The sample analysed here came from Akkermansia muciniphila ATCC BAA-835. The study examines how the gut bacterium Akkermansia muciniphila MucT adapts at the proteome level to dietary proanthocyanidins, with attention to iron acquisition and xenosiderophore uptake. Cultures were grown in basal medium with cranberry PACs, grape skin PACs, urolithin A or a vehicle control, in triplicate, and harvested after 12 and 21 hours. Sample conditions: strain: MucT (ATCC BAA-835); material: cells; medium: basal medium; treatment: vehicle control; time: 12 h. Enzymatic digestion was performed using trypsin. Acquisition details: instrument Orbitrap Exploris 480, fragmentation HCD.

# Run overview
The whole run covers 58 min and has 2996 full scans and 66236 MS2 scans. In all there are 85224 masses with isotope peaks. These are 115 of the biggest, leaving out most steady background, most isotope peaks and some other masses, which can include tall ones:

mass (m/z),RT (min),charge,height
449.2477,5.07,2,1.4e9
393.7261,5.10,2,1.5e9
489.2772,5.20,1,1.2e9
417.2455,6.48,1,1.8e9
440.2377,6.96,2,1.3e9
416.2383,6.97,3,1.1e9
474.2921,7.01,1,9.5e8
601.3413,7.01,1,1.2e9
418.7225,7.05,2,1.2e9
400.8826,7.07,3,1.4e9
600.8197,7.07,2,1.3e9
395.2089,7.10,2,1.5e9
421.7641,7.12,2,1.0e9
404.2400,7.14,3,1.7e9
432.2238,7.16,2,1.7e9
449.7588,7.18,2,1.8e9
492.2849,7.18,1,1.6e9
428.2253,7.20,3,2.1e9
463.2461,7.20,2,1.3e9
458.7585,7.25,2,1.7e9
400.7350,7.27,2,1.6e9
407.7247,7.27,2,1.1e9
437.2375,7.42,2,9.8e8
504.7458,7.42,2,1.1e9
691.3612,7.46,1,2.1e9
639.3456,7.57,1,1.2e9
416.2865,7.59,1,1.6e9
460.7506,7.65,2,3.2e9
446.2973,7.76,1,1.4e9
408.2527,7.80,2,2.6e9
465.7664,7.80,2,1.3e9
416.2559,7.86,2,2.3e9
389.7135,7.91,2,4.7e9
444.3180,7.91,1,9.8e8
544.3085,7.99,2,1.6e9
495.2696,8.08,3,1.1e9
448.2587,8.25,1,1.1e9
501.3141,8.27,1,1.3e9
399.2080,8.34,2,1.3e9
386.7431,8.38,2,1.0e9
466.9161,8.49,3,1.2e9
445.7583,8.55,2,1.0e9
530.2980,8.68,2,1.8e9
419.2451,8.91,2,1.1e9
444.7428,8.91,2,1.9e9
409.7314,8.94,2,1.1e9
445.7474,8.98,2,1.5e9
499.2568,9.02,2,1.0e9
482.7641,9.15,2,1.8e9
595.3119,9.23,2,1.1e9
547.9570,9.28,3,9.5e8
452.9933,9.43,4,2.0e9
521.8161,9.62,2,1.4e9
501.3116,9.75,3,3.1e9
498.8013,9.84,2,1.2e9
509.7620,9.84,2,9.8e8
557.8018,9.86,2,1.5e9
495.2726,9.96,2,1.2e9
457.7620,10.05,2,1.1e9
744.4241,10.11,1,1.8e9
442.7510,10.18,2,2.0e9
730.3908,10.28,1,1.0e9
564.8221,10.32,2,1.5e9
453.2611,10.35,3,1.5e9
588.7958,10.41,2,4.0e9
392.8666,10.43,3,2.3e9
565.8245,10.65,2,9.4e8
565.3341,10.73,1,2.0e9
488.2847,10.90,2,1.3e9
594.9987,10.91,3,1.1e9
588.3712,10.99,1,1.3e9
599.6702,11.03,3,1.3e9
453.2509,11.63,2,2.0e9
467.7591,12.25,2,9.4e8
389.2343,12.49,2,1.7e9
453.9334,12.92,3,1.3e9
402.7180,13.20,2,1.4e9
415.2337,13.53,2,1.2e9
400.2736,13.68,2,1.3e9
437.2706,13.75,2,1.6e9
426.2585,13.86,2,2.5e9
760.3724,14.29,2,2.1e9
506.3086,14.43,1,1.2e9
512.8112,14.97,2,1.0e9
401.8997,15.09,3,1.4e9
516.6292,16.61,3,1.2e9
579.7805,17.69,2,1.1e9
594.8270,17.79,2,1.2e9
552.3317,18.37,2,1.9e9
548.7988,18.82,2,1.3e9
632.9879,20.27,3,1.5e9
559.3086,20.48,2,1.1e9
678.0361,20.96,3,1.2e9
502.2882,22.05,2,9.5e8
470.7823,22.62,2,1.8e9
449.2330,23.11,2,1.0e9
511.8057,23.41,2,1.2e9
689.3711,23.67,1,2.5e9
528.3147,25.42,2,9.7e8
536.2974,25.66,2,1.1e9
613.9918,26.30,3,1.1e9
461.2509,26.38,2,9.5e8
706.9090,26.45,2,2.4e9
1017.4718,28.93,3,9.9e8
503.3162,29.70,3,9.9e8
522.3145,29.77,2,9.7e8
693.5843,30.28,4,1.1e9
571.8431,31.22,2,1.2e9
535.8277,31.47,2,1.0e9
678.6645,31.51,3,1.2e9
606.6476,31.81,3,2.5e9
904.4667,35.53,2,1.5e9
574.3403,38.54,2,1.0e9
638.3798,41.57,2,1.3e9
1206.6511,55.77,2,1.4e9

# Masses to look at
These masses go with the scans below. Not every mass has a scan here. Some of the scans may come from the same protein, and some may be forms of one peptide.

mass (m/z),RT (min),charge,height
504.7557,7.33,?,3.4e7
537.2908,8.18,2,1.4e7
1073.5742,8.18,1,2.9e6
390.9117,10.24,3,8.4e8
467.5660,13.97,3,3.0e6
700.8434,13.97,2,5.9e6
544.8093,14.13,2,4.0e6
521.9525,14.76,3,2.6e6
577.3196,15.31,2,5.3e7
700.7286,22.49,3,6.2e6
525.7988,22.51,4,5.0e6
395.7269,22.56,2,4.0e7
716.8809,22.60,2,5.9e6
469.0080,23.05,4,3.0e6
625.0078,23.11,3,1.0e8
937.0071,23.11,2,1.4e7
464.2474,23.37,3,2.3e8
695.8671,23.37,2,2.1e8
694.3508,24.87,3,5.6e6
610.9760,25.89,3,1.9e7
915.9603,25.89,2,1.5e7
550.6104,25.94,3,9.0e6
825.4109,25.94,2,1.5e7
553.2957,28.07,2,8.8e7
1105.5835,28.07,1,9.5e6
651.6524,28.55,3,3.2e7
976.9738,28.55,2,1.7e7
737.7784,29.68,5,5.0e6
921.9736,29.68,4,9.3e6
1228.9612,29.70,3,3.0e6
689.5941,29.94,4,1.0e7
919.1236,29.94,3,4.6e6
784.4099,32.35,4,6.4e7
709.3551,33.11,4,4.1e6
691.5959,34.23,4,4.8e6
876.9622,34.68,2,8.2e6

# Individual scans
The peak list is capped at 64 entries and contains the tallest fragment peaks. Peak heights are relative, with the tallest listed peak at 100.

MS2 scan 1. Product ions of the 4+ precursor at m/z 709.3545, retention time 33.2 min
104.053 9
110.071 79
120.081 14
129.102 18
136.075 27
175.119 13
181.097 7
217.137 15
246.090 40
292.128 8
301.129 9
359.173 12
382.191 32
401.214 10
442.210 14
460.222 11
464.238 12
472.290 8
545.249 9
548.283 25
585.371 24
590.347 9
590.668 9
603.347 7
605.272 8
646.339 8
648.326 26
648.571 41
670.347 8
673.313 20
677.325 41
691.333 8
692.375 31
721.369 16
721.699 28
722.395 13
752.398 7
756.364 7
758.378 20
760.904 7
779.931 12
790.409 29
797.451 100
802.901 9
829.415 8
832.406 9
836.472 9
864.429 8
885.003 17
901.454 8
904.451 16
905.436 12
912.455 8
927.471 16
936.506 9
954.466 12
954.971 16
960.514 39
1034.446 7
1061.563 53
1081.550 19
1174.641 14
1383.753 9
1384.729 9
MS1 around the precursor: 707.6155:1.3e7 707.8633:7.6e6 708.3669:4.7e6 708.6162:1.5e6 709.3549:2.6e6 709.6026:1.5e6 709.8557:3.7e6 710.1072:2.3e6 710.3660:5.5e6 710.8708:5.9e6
What each peak is:
110.071	imm H
648.571	y20++++ M+1
677.325	y5
382.191	b3
692.375	y11++
790.409	y6
721.699	y17+++ M+1
136.075	imm Y
648.326	y20++++
548.283	y4
673.313	b5
1081.550	y17++
721.369	y17+++
954.971	b15++ M+1
927.471	y7
217.137	a2
120.081	imm F
175.119	y1
464.238	y7++
954.466	b15++
401.214	y3
545.249	b4
1383.753	y11
104.053	imm M
760.904	y12++
752.398	y12-NH3++
First choice: MIHYQPELC[Propionamide]QHPLFVHIEFPER
How sure: moderate, 70%
From: threonine ammonia-lyase (Amuc_0585, B2UPE5), if the peptide is right

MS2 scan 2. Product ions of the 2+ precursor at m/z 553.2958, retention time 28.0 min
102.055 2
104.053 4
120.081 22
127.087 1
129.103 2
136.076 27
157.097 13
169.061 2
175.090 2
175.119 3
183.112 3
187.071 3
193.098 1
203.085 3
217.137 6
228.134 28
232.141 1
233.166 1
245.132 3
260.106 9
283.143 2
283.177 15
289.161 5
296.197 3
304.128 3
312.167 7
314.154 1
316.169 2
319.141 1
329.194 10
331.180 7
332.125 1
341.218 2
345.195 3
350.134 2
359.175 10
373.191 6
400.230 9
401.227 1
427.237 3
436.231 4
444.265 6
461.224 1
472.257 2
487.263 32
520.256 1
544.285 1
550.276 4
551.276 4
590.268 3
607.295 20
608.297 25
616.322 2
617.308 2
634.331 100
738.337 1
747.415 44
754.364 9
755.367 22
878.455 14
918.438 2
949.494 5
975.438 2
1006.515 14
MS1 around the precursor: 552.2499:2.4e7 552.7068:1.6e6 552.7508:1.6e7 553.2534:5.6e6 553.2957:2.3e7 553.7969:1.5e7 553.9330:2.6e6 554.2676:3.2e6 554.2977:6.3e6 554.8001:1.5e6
What each peak is:
634.331	y6
747.415	y7
487.263	y5
228.134	b3
120.081	imm F
878.455	y8
1006.515	y10
157.097	b2
359.175	b4
329.194	y3
400.230	y4
260.106	internal GAM
331.180	a4
312.167	y3-NH3
373.191	internal GAMI
444.265	a5
217.137	internal MI-CO
949.494	y9
104.053	imm M
175.119	y1
203.085	internal AM
245.132	internal MI
472.257	b5
129.103	a2
175.090	internal AM-CO
616.322	y6-H2O
617.308	y6-NH3
316.169	internal AMI
232.141	y2
544.285	precursor-H2O++
First choice: VGAMIFSAPGR
How sure: very strong, 99%
From: Glycosyl hydrolase (Amuc_1120, B2UR61)
Looks chimeric with: EGYFGNFGGR, 2+, precursor 552.25. Ions: b2 187.071, y3 289.161, b3 350.134, y4 436.231, y5 550.276, y6 607.295, y7 754.364

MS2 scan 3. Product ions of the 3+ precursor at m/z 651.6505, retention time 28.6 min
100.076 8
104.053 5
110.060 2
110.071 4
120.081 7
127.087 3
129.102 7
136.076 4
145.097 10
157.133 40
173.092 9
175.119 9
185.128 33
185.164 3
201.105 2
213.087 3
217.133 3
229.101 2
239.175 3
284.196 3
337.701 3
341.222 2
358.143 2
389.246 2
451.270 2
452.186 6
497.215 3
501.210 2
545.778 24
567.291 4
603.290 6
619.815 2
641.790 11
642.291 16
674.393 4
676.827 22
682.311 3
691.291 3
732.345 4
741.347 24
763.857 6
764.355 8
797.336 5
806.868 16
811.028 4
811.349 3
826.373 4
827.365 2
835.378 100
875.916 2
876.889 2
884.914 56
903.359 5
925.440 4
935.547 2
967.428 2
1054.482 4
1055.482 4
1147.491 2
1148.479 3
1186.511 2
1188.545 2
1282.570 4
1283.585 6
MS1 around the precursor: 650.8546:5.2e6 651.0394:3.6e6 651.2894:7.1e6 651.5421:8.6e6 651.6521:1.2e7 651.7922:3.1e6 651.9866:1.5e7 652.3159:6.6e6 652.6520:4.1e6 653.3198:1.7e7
What each peak is:
835.378	y14++
884.914	y15++
157.133	a2
185.128	b2
741.347	y12++
545.778	y9++
676.827	y11++
806.868	y13++
175.119	y1
120.081	imm F
603.290	y10++
104.053	imm M
732.345	y12-H2O++
674.393	y5
826.373	y14-H2O++
337.701	y5++
284.196	b3
389.246	y3
341.222	b4
875.916	y15-H2O++
1188.545	y10-NH3
First choice: ALVGMEFDTAEDRETIR
How sure: very strong, 98%
From: threonine ammonia-lyase (Amuc_0585, B2UPE5)
Looks chimeric with: ATPDFHYQDPFPMEKDDTQYR, 4+, precursor 651.04. Ions: b2 173.092, y4 567.291, y5 682.311, y7 925.440, y8 1054.482, y10 1282.570

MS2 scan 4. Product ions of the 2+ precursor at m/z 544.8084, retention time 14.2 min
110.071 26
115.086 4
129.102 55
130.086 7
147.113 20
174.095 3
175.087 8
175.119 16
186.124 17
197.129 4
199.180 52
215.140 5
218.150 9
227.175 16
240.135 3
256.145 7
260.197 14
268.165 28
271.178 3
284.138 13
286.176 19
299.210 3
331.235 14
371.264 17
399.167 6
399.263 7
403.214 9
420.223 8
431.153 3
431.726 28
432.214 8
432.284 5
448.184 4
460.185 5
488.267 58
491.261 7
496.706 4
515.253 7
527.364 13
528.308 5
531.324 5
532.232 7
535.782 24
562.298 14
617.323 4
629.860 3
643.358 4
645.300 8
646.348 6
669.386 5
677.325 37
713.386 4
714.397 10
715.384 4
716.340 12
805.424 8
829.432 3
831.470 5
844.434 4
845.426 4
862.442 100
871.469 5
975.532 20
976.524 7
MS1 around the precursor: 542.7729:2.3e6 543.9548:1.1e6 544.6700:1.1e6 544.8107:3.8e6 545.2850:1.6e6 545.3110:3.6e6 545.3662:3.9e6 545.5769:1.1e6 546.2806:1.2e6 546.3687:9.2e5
What each peak is:
862.442	y8
488.267	y9++
129.102	y1-H2O
199.180	a2
677.325	y6
431.726	y8++
147.113	y1
975.532	y9
186.124	internal GK
227.175	b2
562.298	y5
218.150	y2
403.214	y7++
805.424	y7
130.086	y1-NH3
491.261	y4
871.469	b8
460.185	internal DASW
844.434	y8-H2O
299.210	internal LGK
First choice: ILGKDASWAK
How sure: very strong, 99%
From: a variant or close relative of Glycosyl hydrolase (Amuc_1120, B2UR61)

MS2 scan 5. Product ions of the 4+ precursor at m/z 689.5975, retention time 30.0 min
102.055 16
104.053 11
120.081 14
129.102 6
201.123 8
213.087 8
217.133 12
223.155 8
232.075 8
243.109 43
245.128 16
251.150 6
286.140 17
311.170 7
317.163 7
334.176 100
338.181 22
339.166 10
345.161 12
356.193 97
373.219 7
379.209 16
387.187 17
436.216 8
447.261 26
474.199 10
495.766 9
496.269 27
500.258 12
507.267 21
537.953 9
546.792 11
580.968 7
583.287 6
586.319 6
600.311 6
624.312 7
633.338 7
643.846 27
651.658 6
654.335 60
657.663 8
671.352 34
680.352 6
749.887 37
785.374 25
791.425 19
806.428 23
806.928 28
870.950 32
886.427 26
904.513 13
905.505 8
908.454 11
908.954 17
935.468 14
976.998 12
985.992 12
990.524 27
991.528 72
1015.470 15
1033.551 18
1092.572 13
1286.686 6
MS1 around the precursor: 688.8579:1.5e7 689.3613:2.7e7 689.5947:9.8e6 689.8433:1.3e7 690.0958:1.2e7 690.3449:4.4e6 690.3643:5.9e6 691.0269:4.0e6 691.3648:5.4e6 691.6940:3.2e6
What each peak is:
654.335	y5
749.887	b13++
870.950	b15++
806.928	b14++ M+1
643.846	b11++
886.427	y7
785.374	y6
806.428	b14++
507.267	y4
379.209	y3
102.055	imm E
1015.470	y8
120.081	imm F
935.468	b16++
985.992	b17++
500.258	b13+++
976.998	b17-H2O++
104.053	imm M
537.953	b14+++
657.663	b17+++
580.968	b15+++
633.338	b5
1286.686	b11
First choice: RLEAYKKNPADPDLEETMFQFGR
How sure: strong, 90%
From: Glycosyl hydrolase (Amuc_1120, B2UR61)

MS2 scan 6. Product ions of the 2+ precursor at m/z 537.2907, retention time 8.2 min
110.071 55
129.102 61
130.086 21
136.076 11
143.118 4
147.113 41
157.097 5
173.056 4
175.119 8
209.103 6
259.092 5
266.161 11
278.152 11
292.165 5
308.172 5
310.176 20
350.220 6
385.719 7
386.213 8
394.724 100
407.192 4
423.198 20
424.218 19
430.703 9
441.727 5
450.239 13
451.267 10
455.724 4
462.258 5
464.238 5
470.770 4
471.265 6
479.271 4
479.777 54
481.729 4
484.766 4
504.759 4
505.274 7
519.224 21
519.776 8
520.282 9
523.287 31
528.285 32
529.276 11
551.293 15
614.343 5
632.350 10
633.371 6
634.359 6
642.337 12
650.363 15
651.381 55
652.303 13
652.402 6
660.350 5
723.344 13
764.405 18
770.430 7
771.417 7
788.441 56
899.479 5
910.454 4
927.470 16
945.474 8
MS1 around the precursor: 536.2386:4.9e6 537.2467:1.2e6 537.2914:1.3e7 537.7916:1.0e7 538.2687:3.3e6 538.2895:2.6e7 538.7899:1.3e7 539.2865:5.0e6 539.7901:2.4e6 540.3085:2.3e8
What each peak is:
394.724	y6++
129.102	y1-H2O
788.441	y6
651.381	y5
110.071	imm H
479.777	y8++
147.113	y1
528.285	precursor-H2O++
523.287	y4
130.086	y1-NH3
423.198	b4
310.176	y2
424.218	y3
764.405	b7
927.470	b8
650.363	b6
551.293	b5
266.161	internal HK
136.076	imm Y
632.350	b6-H2O
451.267	y7++
386.213	y6-NH3++
771.417	y6-NH3
505.274	y4-H2O
471.265	y8-NH3++
634.359	y5-NH3
308.172	internal GIH
899.479	a8
464.238	b8++
292.165	y2-H2O
173.056	b2
455.724	b8-NH3++
479.271	internal HKVN
407.192	y3-NH3
First choice: DGIHKVNYK
How sure: very strong, 99%
From: Glycosyl hydrolase (Amuc_1120, B2UR61)

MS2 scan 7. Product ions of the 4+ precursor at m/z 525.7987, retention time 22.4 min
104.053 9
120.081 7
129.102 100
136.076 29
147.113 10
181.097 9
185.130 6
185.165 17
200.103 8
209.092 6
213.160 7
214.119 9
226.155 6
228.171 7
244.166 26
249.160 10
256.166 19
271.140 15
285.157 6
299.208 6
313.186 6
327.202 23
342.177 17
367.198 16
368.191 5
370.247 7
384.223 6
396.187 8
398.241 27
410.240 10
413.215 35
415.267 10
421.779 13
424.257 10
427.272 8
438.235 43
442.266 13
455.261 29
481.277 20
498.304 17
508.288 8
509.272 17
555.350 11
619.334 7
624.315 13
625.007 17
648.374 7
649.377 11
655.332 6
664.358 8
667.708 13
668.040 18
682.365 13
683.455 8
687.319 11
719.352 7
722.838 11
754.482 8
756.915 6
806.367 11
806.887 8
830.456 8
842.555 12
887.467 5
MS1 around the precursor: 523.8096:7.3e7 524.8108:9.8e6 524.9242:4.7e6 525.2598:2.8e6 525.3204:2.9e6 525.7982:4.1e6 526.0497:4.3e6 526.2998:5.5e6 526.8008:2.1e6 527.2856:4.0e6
What each peak is:
129.102	y1-H2O
244.166	y2
327.202	y3-H2O
668.040	y18+++ M+1
625.007	y17+++
442.266	y4
624.315	b11++
667.708	y18+++
555.350	y5
147.113	y1
424.257	b4-NH3
830.456	y15++
664.358	y12++
754.482	y7
228.171	b2
120.081	imm F
756.915	y14++
299.208	internal VAK
226.155	y2-H2O
887.467	y16++
First choice: VKVNFGKTEEDVAKLPTPK
How sure: very strong, 99%
From: Glycosyl hydrolase (Amuc_1120, B2UR61)

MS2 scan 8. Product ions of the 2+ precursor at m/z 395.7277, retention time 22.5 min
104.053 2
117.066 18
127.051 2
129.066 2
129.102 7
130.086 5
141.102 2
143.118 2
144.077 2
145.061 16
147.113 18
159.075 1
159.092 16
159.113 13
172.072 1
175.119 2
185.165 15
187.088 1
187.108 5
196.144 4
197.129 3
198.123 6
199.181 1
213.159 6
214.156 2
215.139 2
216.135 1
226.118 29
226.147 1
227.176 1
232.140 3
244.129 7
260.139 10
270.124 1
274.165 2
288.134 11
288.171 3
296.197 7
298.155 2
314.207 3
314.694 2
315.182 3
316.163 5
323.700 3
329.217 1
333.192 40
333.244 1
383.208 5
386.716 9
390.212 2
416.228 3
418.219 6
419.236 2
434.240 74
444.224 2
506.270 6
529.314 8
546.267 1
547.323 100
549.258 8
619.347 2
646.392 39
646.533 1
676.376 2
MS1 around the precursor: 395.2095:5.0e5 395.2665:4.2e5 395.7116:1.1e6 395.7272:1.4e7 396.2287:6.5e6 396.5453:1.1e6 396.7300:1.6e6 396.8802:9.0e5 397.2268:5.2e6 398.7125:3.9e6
What each peak is:
547.323	y4
434.240	y3
333.192	y2
646.392	y5
226.118	b3-H2O
117.066	a2
147.113	y1
145.061	b2
159.092	imm W
185.165	internal VI-CO
159.113	internal SV-CO
288.134	internal TW
260.139	internal TW-CO
386.716	precursor-H2O++
529.314	y4-H2O
296.197	internal VIT-H2O
129.102	y1-H2O
244.129	b3
213.159	internal VI
187.108	internal SV
130.086	y1-NH3
316.163	y2-NH3
314.207	internal VIT
323.700	y5++
197.129	internal IT-H2O
416.228	y3-H2O
315.182	y5-NH3++
127.051	b2-H2O
274.165	y4++
314.694	y5-H2O++
215.139	internal IT
270.124	internal TW-H2O
216.135	a3
First choice: GSVITWK
How sure: very strong, 99%
From: Glycosyl hydrolase (Amuc_1120, B2UR61)

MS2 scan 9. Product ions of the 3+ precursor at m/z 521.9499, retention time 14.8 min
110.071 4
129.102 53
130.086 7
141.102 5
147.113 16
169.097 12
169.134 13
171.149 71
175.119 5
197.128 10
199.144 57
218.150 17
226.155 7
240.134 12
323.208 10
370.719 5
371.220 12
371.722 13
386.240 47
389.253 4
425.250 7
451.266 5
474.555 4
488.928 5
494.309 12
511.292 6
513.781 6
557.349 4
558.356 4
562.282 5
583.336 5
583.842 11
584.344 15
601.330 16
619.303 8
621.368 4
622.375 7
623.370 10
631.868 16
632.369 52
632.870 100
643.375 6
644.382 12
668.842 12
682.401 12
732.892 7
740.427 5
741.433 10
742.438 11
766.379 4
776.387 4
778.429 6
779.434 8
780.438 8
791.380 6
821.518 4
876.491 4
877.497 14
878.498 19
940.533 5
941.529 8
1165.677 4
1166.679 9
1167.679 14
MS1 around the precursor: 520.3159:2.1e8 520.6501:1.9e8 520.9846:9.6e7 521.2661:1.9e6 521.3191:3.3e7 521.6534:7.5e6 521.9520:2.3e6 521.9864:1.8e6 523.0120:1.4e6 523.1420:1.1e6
Compared with scan 7, this peptide measures about 536.34 Da lighter. The peaks in common include that scan's y1. Shifted by that mass, divided by the ion's charge: that scan's y7 to 218.150 (y2 here), y15++ to 562.282 (y10++ here), y16++ to 619.303 (y11++ here), y18+++ to 488.928 (y13+++ here).
What each peak is:
129.102	y1-H2O
218.150	y2
147.113	y1
668.842	y12++
619.303	y11++
130.086	y1-NH3
732.892	y13++
791.380	y7
562.282	y10++
488.928	y13+++
First choice: VKVNFGKTEEDVAK
How sure: strong, 90%
From: Glycosyl hydrolase (Amuc_1120, B2UR61)

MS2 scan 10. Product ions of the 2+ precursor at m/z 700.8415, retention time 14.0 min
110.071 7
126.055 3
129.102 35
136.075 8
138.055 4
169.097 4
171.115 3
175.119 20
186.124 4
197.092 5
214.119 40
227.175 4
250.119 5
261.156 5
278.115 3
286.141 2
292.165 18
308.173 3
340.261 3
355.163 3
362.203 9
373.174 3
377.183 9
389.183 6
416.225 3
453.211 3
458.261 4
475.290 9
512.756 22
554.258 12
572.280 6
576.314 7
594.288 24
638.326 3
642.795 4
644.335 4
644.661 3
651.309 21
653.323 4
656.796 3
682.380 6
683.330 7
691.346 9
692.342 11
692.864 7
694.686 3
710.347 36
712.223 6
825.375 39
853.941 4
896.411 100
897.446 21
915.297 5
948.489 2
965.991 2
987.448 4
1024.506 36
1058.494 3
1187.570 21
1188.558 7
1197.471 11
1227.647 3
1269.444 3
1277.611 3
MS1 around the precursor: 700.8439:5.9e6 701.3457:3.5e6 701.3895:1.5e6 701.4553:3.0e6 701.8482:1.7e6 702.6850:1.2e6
What each peak is:
896.411	y8
214.119	b2
825.375	y7
1024.506	y9
710.347	y6
594.288	y10++
512.756	y9++
651.309	y11++
1187.570	y10
175.119	y1
292.165	internal YK
554.258	y4
691.346	b6
377.183	b3
136.075	imm Y
576.314	b5
197.092	b2-NH3
250.119	internal NY-CO
186.124	a2
642.795	y11-NH3++
653.323	y5
278.115	internal NY
453.211	y3
373.174	internal DGVT
First choice: VNYKADGVTYDR
How sure: very strong, 99%
From: Glycosyl hydrolase (Amuc_1120, B2UR61)

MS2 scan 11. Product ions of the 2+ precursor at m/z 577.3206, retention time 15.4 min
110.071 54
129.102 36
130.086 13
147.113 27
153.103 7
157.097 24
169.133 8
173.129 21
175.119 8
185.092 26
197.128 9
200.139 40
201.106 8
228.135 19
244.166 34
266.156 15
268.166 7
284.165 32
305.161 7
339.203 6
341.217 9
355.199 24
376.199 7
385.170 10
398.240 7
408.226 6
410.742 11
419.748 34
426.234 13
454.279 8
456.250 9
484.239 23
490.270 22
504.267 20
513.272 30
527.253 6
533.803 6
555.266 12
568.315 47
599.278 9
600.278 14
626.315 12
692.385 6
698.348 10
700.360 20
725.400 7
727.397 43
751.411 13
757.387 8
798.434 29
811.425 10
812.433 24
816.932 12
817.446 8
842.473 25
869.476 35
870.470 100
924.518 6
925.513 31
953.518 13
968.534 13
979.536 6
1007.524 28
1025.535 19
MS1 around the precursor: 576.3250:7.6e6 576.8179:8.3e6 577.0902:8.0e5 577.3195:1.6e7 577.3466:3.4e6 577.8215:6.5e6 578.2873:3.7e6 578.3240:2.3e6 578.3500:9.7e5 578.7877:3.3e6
What each peak is:
870.470	b8
110.071	imm H
568.315	precursor-H2O++
129.102	y1-H2O
419.748	y7++
284.165	b5-H2O++
1007.524	b9
147.113	y1
842.473	a8
173.129	a2
504.267	b9++
700.360	b6
130.086	y1-NH3
953.518	y8
410.742	y7-H2O++
757.387	b7
454.279	y4
725.400	y6
533.803	y9++
979.536	a9
First choice: SLDLRDGIHK
How sure: very strong, 99%
From: Glycosyl hydrolase (Amuc_1120, B2UR61)
Looks chimeric with: SPVAAPESAVPK, 2+, precursor 576.82. Ions: b2 185.092, y2 244.166, b4 355.199, b5 426.234, y7 727.397, y8 798.434, y9 869.476, y10 968.534

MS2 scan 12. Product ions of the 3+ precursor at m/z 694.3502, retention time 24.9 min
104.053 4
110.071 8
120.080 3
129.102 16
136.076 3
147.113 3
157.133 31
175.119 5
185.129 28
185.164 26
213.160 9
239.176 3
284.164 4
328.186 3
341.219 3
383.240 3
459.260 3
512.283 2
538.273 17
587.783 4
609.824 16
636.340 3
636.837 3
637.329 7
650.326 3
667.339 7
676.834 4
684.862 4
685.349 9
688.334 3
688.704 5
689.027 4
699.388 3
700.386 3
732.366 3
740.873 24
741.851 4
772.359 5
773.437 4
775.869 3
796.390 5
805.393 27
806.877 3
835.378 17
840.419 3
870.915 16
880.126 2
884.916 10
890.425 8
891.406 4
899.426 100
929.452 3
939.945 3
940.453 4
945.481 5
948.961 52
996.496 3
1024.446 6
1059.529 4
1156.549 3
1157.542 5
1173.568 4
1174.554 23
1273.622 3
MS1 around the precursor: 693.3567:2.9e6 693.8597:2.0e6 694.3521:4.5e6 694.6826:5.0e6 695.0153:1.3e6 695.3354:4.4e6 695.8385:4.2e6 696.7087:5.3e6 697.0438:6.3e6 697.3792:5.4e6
Compared with scan 3, this peptide measures about 128.10 Da heavier. Recurring here: that scan's b2 and b4. Shifted by that mass, divided by the ion's charge: that scan's y9++ to 609.824 (y10++ here), y10++ to 667.339 (y11++ here), y11++ to 740.873 (y12++ here), y12++ to 805.393 (y13++ here), y13++ to 870.915 (y14++ here).
What each peak is:
899.426	y15++
948.961	y16++
157.133	a2
185.129	b2
805.393	y13++
185.164	internal LV-CO
740.873	y12++
870.915	y14++
609.824	y10++
129.102	y1-H2O
213.160	internal LV
890.425	y15-H2O++
667.339	y11++
796.390	y13-H2O++
104.053	imm M
940.453	y16-NH3++
147.113	y1
732.366	y12-NH3++
341.219	b4
459.260	y7++
120.080	imm F
996.496	y17-H2O++
First choice: ALVGMEFDTAEDRETIRK
How sure: very strong, 99%
From: threonine ammonia-lyase (Amuc_0585, B2UPE5)

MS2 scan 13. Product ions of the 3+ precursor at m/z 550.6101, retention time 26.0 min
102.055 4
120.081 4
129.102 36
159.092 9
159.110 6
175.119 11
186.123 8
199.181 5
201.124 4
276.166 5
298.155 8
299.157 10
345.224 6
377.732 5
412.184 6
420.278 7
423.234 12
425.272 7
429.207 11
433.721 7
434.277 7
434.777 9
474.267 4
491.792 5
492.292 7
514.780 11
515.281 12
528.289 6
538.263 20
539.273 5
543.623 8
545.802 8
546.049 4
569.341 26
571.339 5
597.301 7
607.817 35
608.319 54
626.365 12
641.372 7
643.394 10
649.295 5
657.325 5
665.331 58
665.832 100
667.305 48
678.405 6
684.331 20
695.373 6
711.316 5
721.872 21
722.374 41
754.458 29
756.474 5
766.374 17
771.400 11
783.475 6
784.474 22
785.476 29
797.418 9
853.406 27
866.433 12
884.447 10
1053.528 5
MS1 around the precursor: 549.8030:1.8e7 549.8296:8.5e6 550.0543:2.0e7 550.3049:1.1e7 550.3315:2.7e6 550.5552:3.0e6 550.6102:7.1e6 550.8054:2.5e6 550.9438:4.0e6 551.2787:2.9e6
What each peak is:
667.305	y5
853.406	y7
538.263	y4
684.331	b7
766.374	y6
866.433	b9-H2O
423.234	y3
429.207	b4
175.119	y1
884.447	b9
797.418	b8
186.123	b2
597.301	b6
433.721	b9-H2O++
412.184	b4-NH3
276.166	y2
1053.528	y9
649.295	y5-H2O
120.081	imm F
102.055	imm E
First choice: KGDQPASLSVEDFTR
How sure: very strong, 99%
From: Glycosyl hydrolase (Amuc_1120, B2UR61)
Looks chimeric with: LLRADGKIDWTRPAEEIGR, 4+, precursor 549.80. Ions: y3 345.224, y4 474.267, b5 569.341, b6 626.365, b7 754.458, y7 771.400

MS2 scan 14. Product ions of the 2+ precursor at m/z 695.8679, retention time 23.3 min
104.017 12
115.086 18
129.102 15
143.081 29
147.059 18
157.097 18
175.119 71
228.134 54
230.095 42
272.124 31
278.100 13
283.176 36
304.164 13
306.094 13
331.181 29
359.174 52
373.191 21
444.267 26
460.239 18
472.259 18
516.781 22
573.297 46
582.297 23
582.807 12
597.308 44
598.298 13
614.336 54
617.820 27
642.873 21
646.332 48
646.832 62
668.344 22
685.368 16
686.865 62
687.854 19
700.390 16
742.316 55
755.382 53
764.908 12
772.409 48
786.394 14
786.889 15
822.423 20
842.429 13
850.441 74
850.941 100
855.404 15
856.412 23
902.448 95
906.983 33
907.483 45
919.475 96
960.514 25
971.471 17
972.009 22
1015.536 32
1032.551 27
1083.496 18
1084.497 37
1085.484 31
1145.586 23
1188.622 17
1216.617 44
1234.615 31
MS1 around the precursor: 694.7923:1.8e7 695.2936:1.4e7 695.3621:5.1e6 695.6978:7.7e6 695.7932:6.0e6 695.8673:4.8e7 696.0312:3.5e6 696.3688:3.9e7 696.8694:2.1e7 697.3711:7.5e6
Relative to scan 2, the neutral mass is about 285.14 Da heavier. Shared peaks include scan 2's b2, b3, b4, b5 and y1. Shifted by that mass: scan 2's y3 to 614.336 (y5 here), y4 to 685.368 (y6 here), y5 to 772.409 (y7 here), y6 to 919.475 (y8 here), y7 to 1032.551 (y9 here).
What each peak is:
919.475	y8
902.448	y8-NH3
175.119	y1
686.865	precursor-H2O++
646.832	y12++ M+1
228.134	b3
614.336	y5
755.382	y7-NH3
359.174	b4
772.409	y7
646.332	y12++
573.297	y10-H2O++
597.308	y5-NH3
1216.617	b12
1015.536	y9-NH3
331.181	a4
617.820	y11++
1032.551	y9
582.297	y10++
1145.586	y10-H2O
516.781	y9++
668.344	y6-NH3
373.191	internal GAMI
472.259	b5
157.097	b2
460.239	y8++
1188.622	a12
685.368	y6
129.102	a2
304.164	y2
First choice: VGAMIFSAPGRER
How sure: very strong, 99%
From: Glycosyl hydrolase (Amuc_1120, B2UR61)

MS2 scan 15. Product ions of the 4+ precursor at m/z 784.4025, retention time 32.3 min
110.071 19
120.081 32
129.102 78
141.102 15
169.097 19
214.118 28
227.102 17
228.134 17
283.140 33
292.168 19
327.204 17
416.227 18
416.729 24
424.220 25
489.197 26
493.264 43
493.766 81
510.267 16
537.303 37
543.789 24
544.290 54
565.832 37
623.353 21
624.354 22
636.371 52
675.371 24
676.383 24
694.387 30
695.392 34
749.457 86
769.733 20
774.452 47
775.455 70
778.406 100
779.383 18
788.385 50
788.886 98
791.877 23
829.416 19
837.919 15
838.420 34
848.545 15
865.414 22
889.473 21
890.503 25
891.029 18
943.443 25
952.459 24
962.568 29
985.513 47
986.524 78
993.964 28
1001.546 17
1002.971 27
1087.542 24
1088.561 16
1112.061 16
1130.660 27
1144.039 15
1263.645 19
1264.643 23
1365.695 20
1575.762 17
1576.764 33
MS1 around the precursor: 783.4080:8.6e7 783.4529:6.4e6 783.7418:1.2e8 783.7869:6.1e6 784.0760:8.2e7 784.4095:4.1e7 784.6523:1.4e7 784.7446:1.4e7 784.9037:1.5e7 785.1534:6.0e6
What each peak is:
749.457	y6
129.102	y1-H2O
636.371	y5
565.832	y10++
537.303	y4
283.140	internal PAN
120.081	imm F
694.387	y13-H2O++
962.568	y8
993.964	b18-H2O++
214.118	b2
1002.971	b18++
1130.660	y10
424.220	y3
943.443	b17-H2O++
791.877	b14++
865.414	b15++
292.168	y2-H2O
829.416	b8-H2O
327.204	internal NVL
1144.039	b21++
First choice: VNYKADGVTYDREAFSSTPANVLVLNYK
How sure: strong, 90%
From: Glycosyl hydrolase (Amuc_1120, B2UR61)

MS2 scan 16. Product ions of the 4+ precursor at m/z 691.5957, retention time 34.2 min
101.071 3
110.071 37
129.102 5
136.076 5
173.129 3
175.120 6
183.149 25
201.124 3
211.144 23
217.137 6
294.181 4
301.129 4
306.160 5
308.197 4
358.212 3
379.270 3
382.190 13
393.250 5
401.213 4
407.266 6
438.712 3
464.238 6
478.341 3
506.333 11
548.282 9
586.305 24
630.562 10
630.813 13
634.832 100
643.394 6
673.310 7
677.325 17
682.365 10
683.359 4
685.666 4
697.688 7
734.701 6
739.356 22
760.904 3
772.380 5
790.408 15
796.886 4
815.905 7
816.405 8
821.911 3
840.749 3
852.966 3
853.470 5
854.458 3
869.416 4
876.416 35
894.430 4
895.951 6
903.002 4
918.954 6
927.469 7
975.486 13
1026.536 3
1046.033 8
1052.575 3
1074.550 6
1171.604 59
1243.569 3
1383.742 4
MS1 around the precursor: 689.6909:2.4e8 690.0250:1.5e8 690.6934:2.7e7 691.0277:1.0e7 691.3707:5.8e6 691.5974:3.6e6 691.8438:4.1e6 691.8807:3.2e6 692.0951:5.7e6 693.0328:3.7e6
What each peak is:
110.071	imm H
183.149	internal PL-CO
211.144	internal PL
677.325	y5
790.408	y6
630.813	y20++++ M+1
382.190	b3
630.562	y20++++
548.282	y4
1046.033	y17++
697.688	y17+++
927.469	y7
673.310	b5
175.120	y1
464.238	y7++
217.137	a2
918.954	b15++
136.076	imm Y
401.213	y3
1383.742	y11
869.416	b14++
301.129	internal HY
358.212	internal PLF
1243.569	b10
760.904	y12++
1026.536	y8
101.071	imm Q
First choice: MIHYQPELCQHPLFVHIEFPER
How sure: very strong, 99%
From: threonine ammonia-lyase (Amuc_0585, B2UPE5)

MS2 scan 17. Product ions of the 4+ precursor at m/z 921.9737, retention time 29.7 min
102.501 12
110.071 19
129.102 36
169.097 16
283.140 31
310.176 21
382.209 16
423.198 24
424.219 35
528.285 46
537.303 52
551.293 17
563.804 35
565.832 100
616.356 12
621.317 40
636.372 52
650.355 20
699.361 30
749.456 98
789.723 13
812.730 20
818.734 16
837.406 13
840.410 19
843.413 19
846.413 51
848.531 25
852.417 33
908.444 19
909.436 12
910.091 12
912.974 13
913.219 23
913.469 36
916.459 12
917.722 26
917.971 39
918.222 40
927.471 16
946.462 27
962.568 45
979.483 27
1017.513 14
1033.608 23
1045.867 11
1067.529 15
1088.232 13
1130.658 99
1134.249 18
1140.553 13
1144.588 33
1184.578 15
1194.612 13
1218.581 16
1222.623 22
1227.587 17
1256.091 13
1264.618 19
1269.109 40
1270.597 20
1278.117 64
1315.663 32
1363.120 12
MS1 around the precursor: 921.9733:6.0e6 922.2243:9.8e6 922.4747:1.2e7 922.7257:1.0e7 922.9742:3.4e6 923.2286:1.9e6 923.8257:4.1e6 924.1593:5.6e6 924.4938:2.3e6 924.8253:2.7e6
Against scan 15, the neutral mass is about 550.28 Da heavier. Shared peaks include scan 15's y3, y4, y5, y6, y8, y10 and y10++. Shifted by that mass, divided by the ion's charge: scan 15's b15++ to 1140.553 (b20++ here), b18++ to 1278.117 (b23++ here).
What each peak is:
565.832	y10++
1130.658	y10
749.456	y6
1278.117	b23++
636.372	y5
537.303	y4
528.285	b9++
962.568	y8
621.317	b11++
918.222	precursor-NH3++++ M+2
1269.109	b23-H2O++
917.971	precursor-NH3++++ M+1
129.102	y1-H2O
424.219	y3
563.804	b10++
1144.588	y20++
852.417	b23+++
1315.663	y24++
283.140	internal PAN
699.361	b13++
979.483	b27+++
946.462	b26+++
917.722	precursor-NH3++++
848.531	y7
423.198	b4
1033.608	y9
1222.623	y22++
310.176	y2
650.355	b6
908.444	b25+++
110.071	imm H
551.293	b5
1227.587	b22++
382.209	internal PANV
169.097	internal PA
927.471	b8
818.734	b22+++
1218.581	b22-H2O++
1140.553	b20++
789.723	b21+++
1088.232	y29+++
616.356	y11++
First choice: DGIHKVNYKADGVTYDREAFSSTPANVLVLNYK
How sure: very strong, 99%
From: Glycosyl hydrolase (Amuc_1120, B2UR61)

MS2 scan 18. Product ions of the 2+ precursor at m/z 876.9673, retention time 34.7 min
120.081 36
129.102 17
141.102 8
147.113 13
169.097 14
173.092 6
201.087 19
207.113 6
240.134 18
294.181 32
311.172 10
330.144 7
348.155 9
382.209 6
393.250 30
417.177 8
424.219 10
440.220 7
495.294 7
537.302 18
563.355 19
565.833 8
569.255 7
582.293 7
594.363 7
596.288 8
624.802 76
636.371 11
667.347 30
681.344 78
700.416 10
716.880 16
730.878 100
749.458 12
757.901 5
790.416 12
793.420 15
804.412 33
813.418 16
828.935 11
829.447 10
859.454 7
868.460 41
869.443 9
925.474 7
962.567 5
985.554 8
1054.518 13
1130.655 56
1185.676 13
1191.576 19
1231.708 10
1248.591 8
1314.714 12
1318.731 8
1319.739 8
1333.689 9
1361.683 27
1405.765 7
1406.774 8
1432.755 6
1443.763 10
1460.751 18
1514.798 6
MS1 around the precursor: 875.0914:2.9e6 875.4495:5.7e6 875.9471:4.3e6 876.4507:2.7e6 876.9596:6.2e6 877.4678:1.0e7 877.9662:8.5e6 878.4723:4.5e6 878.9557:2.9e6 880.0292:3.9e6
Compared with scan 15, this peptide measures about 1381.66 Da lighter. Shared peaks include that scan's y3, y4, y5, y6, y8, y10 and y10++.
What each peak is:
1130.655	y10
120.081	imm F
201.087	b2
537.302	y4
129.102	y1-H2O
147.113	y1
749.458	y6
636.371	y5
1231.708	y11
424.219	y3
348.155	b3
1319.739	y12 M+1
417.177	b4-H2O
1406.774	y13 M+1
1318.731	y12
565.833	y10++
1405.765	y13
594.363	internal PANVLV
330.144	b3-H2O
495.294	internal PANVL
382.209	internal PANV
173.092	a2
962.567	y8
First choice: EAFSSTPANVLVLNYK
How sure: very strong, 99%
From: Glycosyl hydrolase (Amuc_1120, B2UR61)

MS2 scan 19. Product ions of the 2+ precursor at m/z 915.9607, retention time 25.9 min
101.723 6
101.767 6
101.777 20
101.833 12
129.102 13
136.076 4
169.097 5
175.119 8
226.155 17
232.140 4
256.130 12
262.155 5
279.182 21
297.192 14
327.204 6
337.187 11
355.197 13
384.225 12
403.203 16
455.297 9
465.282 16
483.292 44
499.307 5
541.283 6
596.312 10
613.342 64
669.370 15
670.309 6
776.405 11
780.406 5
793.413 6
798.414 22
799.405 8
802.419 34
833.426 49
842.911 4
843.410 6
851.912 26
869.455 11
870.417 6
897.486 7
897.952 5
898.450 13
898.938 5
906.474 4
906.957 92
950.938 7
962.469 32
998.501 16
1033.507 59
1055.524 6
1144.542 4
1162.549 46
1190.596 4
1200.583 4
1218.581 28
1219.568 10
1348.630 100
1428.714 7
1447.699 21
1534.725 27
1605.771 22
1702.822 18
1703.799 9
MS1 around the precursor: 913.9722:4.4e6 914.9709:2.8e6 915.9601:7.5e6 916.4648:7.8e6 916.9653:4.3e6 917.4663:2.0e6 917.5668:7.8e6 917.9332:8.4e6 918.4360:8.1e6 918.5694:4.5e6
What each peak is:
1348.630	y12
906.957	precursor-H2O++
613.342	y6
1033.507	y10
833.426	y8
1162.549	y11
483.292	b5
962.469	y9
1218.581	b11
1534.725	y14
851.912	y16++
798.414	b7
1605.771	y15
1447.699	y13
279.182	b3-H2O
1702.822	y16
226.155	b2
403.203	y4
465.282	b5-H2O
998.501	b9
669.370	b6
297.192	b3
355.197	internal PASV
384.225	b4
256.130	internal PAS
869.455	b8
776.405	y7
596.312	y6-NH3
455.297	a5
175.119	y1
1428.714	b13
843.410	y16-H2O++ M+1
1055.524	b10
169.097	internal PA
780.406	b7-H2O
1144.542	y11-H2O
232.140	y2
842.911	y16-H2O++
136.076	imm Y
First choice: KPASVWEAEGYPIGNGR
How sure: very strong, 98%
From: Glycosyl hydrolase (Amuc_1120, B2UR61)

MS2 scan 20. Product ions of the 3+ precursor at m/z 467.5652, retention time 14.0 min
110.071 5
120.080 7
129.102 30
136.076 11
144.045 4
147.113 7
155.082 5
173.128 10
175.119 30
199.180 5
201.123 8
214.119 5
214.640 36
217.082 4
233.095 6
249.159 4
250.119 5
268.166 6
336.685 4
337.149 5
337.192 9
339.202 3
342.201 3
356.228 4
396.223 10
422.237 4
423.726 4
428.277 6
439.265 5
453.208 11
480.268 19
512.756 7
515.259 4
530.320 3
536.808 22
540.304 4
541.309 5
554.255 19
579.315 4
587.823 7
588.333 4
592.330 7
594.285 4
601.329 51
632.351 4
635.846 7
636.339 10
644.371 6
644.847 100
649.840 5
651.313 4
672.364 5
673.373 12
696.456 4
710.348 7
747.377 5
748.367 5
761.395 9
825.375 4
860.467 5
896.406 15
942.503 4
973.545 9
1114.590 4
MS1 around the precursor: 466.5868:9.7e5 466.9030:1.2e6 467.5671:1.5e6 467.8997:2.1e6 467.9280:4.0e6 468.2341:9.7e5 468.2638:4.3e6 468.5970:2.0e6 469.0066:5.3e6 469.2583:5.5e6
Same neutral mass as scan 10, in a different charge state and at about the same time. Shared peaks include scan 10's y3, y4, y6, y7, y8, y9++, y10++ and y11++.
What each peak is:
175.119	y1
554.255	y4
896.406	y8
453.208	y3
136.076	imm Y
512.756	y9++
710.348	y6
748.367	b7
214.119	b2
651.313	y11++
825.375	y7
594.285	y10++
First choice: VNYKADGVTYDR
How sure: very strong, 99%
From: Glycosyl hydrolase (Amuc_1120, B2UR61)

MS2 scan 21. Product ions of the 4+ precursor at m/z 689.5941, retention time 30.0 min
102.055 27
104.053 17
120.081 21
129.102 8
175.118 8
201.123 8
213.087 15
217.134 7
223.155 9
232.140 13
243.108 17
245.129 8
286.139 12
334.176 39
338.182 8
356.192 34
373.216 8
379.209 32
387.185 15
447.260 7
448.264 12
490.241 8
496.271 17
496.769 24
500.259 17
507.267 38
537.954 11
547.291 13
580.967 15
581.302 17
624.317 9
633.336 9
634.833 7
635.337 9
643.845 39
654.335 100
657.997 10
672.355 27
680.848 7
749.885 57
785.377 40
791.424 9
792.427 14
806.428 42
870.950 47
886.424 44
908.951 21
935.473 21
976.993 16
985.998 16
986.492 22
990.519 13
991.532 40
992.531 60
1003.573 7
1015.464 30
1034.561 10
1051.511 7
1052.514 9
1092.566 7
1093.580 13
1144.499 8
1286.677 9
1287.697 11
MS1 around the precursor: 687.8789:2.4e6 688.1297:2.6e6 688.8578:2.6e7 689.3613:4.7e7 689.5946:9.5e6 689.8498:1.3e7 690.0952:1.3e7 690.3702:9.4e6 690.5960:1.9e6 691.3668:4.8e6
Same precursor as scan 5 and at about the same time. Shared peaks include scan 5's b16++, b17++, y3, y4, y5, y6, y7 and y8.
What each peak is:
654.335	y5
749.885	b13++
870.950	b15++
886.424	y7
806.428	b14++
785.377	y6
643.845	b11++
507.267	y4
379.209	y3
1015.464	y8
102.055	imm E
986.492	b17++ M+1
120.081	imm F
935.473	b16++
581.302	b15+++ M+1
500.259	b13+++
104.053	imm M
985.998	b17++
976.993	b17-H2O++
213.087	internal DP
580.967	b15+++
232.140	y2
537.954	b14+++
1286.677	b11
633.336	b5
635.337	b11-NH3++
175.118	y1
490.241	y4-NH3
1144.499	y9
1051.511	b18++
634.833	b11-H2O++
1003.573	b8
First choice: RLEAYKKNPADPDLEETMFQFGR
How sure: very strong, 99%
From: Glycosyl hydrolase (Amuc_1120, B2UR61)

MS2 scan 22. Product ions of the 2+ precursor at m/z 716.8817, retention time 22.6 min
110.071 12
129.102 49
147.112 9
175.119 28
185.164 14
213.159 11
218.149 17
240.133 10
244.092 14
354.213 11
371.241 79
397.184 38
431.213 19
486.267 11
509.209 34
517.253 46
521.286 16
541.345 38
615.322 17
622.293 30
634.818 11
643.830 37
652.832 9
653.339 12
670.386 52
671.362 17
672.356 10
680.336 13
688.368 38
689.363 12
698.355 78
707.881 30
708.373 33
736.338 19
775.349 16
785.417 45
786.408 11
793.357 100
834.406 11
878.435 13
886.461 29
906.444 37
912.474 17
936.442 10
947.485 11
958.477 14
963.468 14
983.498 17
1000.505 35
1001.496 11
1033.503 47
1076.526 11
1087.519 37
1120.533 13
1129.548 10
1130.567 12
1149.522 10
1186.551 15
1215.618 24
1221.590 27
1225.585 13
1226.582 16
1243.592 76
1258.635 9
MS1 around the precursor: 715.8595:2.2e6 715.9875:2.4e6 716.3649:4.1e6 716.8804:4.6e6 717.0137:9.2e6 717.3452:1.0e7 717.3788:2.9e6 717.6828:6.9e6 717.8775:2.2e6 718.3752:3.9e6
What each peak is:
708.373	precursor-NH3++
707.881	precursor-H2O++
175.119	y1
1215.618	y10-NH3
983.498	b9
912.474	b8
521.286	y4
1130.567	b10
1076.526	y9
486.267	b4
834.406	y7
947.485	y8
1258.635	b11
First choice: SIREISPEAFQR
How sure: strong, 90%
From: threonine ammonia-lyase (Amuc_0585, B2UPE5)
Looks chimeric with: HAGQDLNGIGGENTDEGLPVR, 3+, precursor 717.01. Ions: y3 371.241, b5 509.209, y5 541.345, b6 622.293, y6 670.386, b7 736.338, b8 793.357, y8 886.461, b9 906.444, y9 1000.505, y10 1129.548, b12 1149.522, y12 1243.592

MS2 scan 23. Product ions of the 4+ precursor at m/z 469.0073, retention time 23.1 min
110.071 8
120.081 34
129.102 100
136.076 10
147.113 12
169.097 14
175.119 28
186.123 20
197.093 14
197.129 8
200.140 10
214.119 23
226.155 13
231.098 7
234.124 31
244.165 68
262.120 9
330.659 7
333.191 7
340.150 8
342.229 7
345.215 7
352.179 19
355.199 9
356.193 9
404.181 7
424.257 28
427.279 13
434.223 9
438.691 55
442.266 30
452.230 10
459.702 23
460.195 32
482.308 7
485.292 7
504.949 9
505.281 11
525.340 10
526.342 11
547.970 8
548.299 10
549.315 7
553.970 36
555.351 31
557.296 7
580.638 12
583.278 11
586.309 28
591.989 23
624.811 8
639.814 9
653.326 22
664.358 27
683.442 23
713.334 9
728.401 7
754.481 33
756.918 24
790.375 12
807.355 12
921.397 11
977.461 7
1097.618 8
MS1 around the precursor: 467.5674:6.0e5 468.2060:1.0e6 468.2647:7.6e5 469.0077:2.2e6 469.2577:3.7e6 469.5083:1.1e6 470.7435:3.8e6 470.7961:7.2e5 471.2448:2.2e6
Relative to scan 7, the neutral mass is about 227.17 Da lighter. The peaks in common include scan 7's y1, y2, y4, y5, y7, y12++ and y14++. Moved by the same mass, divided by the ion's charge: that scan's y18+++ to 591.989 (y16+++ here).
What each peak is:
129.102	y1-H2O
244.165	y2
553.970	y15+++
120.081	imm F
754.481	y7
555.351	y5
234.124	internal NF-CO
442.266	y4
424.257	y4-H2O
664.358	y12++
756.918	y14++
591.989	y16+++
214.119	b2
683.442	y6
186.123	a2
197.093	b2-NH3
226.155	y2-H2O
427.279	y8++
147.113	y1
505.281	y14+++ M+1
200.140	internal AK
504.949	y14+++
262.120	internal NF
1097.618	y10
345.215	y3
231.098	internal TE
728.401	y13++
342.229	y6++
549.315	y10++
333.191	a3
First choice: VNFGKTEEDVAKLPTPK
How sure: very strong, 99%
From: Glycosyl hydrolase (Amuc_1120, B2UR61)

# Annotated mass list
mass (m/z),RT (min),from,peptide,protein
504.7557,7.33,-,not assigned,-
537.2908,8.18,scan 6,DGIHKVNYK,Glycosyl hydrolase (B2UR61)
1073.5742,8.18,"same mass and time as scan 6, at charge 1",DGIHKVNYK,Glycosyl hydrolase (B2UR61)
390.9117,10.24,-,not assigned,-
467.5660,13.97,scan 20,VNYKADGVTYDR,Glycosyl hydrolase (B2UR61)
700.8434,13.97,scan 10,VNYKADGVTYDR,Glycosyl hydrolase (B2UR61)
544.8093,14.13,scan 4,ILGKDASWAK,a variant or close relative of Glycosyl hydrolase (B2UR61)
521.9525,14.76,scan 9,VKVNFGKTEEDVAK,Glycosyl hydrolase (B2UR61)
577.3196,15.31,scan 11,SLDLRDGIHK,Glycosyl hydrolase (B2UR61)
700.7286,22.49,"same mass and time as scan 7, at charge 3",VKVNFGKTEEDVAKLPTPK,Glycosyl hydrolase (B2UR61)
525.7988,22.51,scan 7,VKVNFGKTEEDVAKLPTPK,Glycosyl hydrolase (B2UR61)
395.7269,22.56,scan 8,GSVITWK,Glycosyl hydrolase (B2UR61)
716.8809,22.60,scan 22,SIREISPEAFQR,threonine ammonia-lyase (B2UPE5)
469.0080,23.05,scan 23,VNFGKTEEDVAKLPTPK,Glycosyl hydrolase (B2UR61)
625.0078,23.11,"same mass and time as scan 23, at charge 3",VNFGKTEEDVAKLPTPK,Glycosyl hydrolase (B2UR61)
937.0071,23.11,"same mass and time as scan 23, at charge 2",VNFGKTEEDVAKLPTPK,Glycosyl hydrolase (B2UR61)
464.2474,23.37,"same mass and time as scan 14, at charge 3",VGAMIFSAPGRER,Glycosyl hydrolase (B2UR61)
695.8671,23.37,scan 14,VGAMIFSAPGRER,Glycosyl hydrolase (B2UR61)
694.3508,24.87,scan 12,ALVGMEFDTAEDRETIRK,threonine ammonia-lyase (B2UPE5)
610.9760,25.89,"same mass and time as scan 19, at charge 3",KPASVWEAEGYPIGNGR,Glycosyl hydrolase (B2UR61)
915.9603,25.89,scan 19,KPASVWEAEGYPIGNGR,Glycosyl hydrolase (B2UR61)
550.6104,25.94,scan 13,KGDQPASLSVEDFTR,Glycosyl hydrolase (B2UR61)
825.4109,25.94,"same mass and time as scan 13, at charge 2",KGDQPASLSVEDFTR,Glycosyl hydrolase (B2UR61)
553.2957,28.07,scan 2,VGAMIFSAPGR,Glycosyl hydrolase (B2UR61)
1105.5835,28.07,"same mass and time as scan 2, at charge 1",VGAMIFSAPGR,Glycosyl hydrolase (B2UR61)
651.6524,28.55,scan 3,ALVGMEFDTAEDRETIR,threonine ammonia-lyase (B2UPE5)
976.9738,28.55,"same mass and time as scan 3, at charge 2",ALVGMEFDTAEDRETIR,threonine ammonia-lyase (B2UPE5)
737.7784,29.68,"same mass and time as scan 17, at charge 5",DGIHKVNYKADGVTYDREAFSSTPANVLVLNYK,Glycosyl hydrolase (B2UR61)
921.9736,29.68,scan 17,DGIHKVNYKADGVTYDREAFSSTPANVLVLNYK,Glycosyl hydrolase (B2UR61)
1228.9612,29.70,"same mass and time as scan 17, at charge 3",DGIHKVNYKADGVTYDREAFSSTPANVLVLNYK,Glycosyl hydrolase (B2UR61)
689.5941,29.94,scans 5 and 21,RLEAYKKNPADPDLEETMFQFGR,Glycosyl hydrolase (B2UR61)
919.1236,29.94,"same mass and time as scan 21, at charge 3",RLEAYKKNPADPDLEETMFQFGR,Glycosyl hydrolase (B2UR61)
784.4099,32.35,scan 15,VNYKADGVTYDREAFSSTPANVLVLNYK,Glycosyl hydrolase (B2UR61)
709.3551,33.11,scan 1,MIHYQPELC[Propionamide]QHPLFVHIEFPER (uncertain),"threonine ammonia-lyase (B2UPE5), if the peptide is right"
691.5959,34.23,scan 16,MIHYQPELCQHPLFVHIEFPER,threonine ammonia-lyase (B2UPE5)
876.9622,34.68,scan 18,EAFSSTPANVLVLNYK,Glycosyl hydrolase (B2UR61)

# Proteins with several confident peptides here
- Scans 2, 4, 5, 6, 7, 8, 9, 10, 11, 13, 14, 15, 17, 18, 19, 20, 21 and 23: 16 peptides of Glycosyl hydrolase (Amuc_1120, B2UR61) or of its close relatives.
- Scans 3, 12, 16 and 22: 4 peptides of threonine ammonia-lyase (Amuc_0585, B2UPE5). These scans cover residues 434-455, 487-504 and 516-527 of its 538 residues. Scan 1 may belong here too.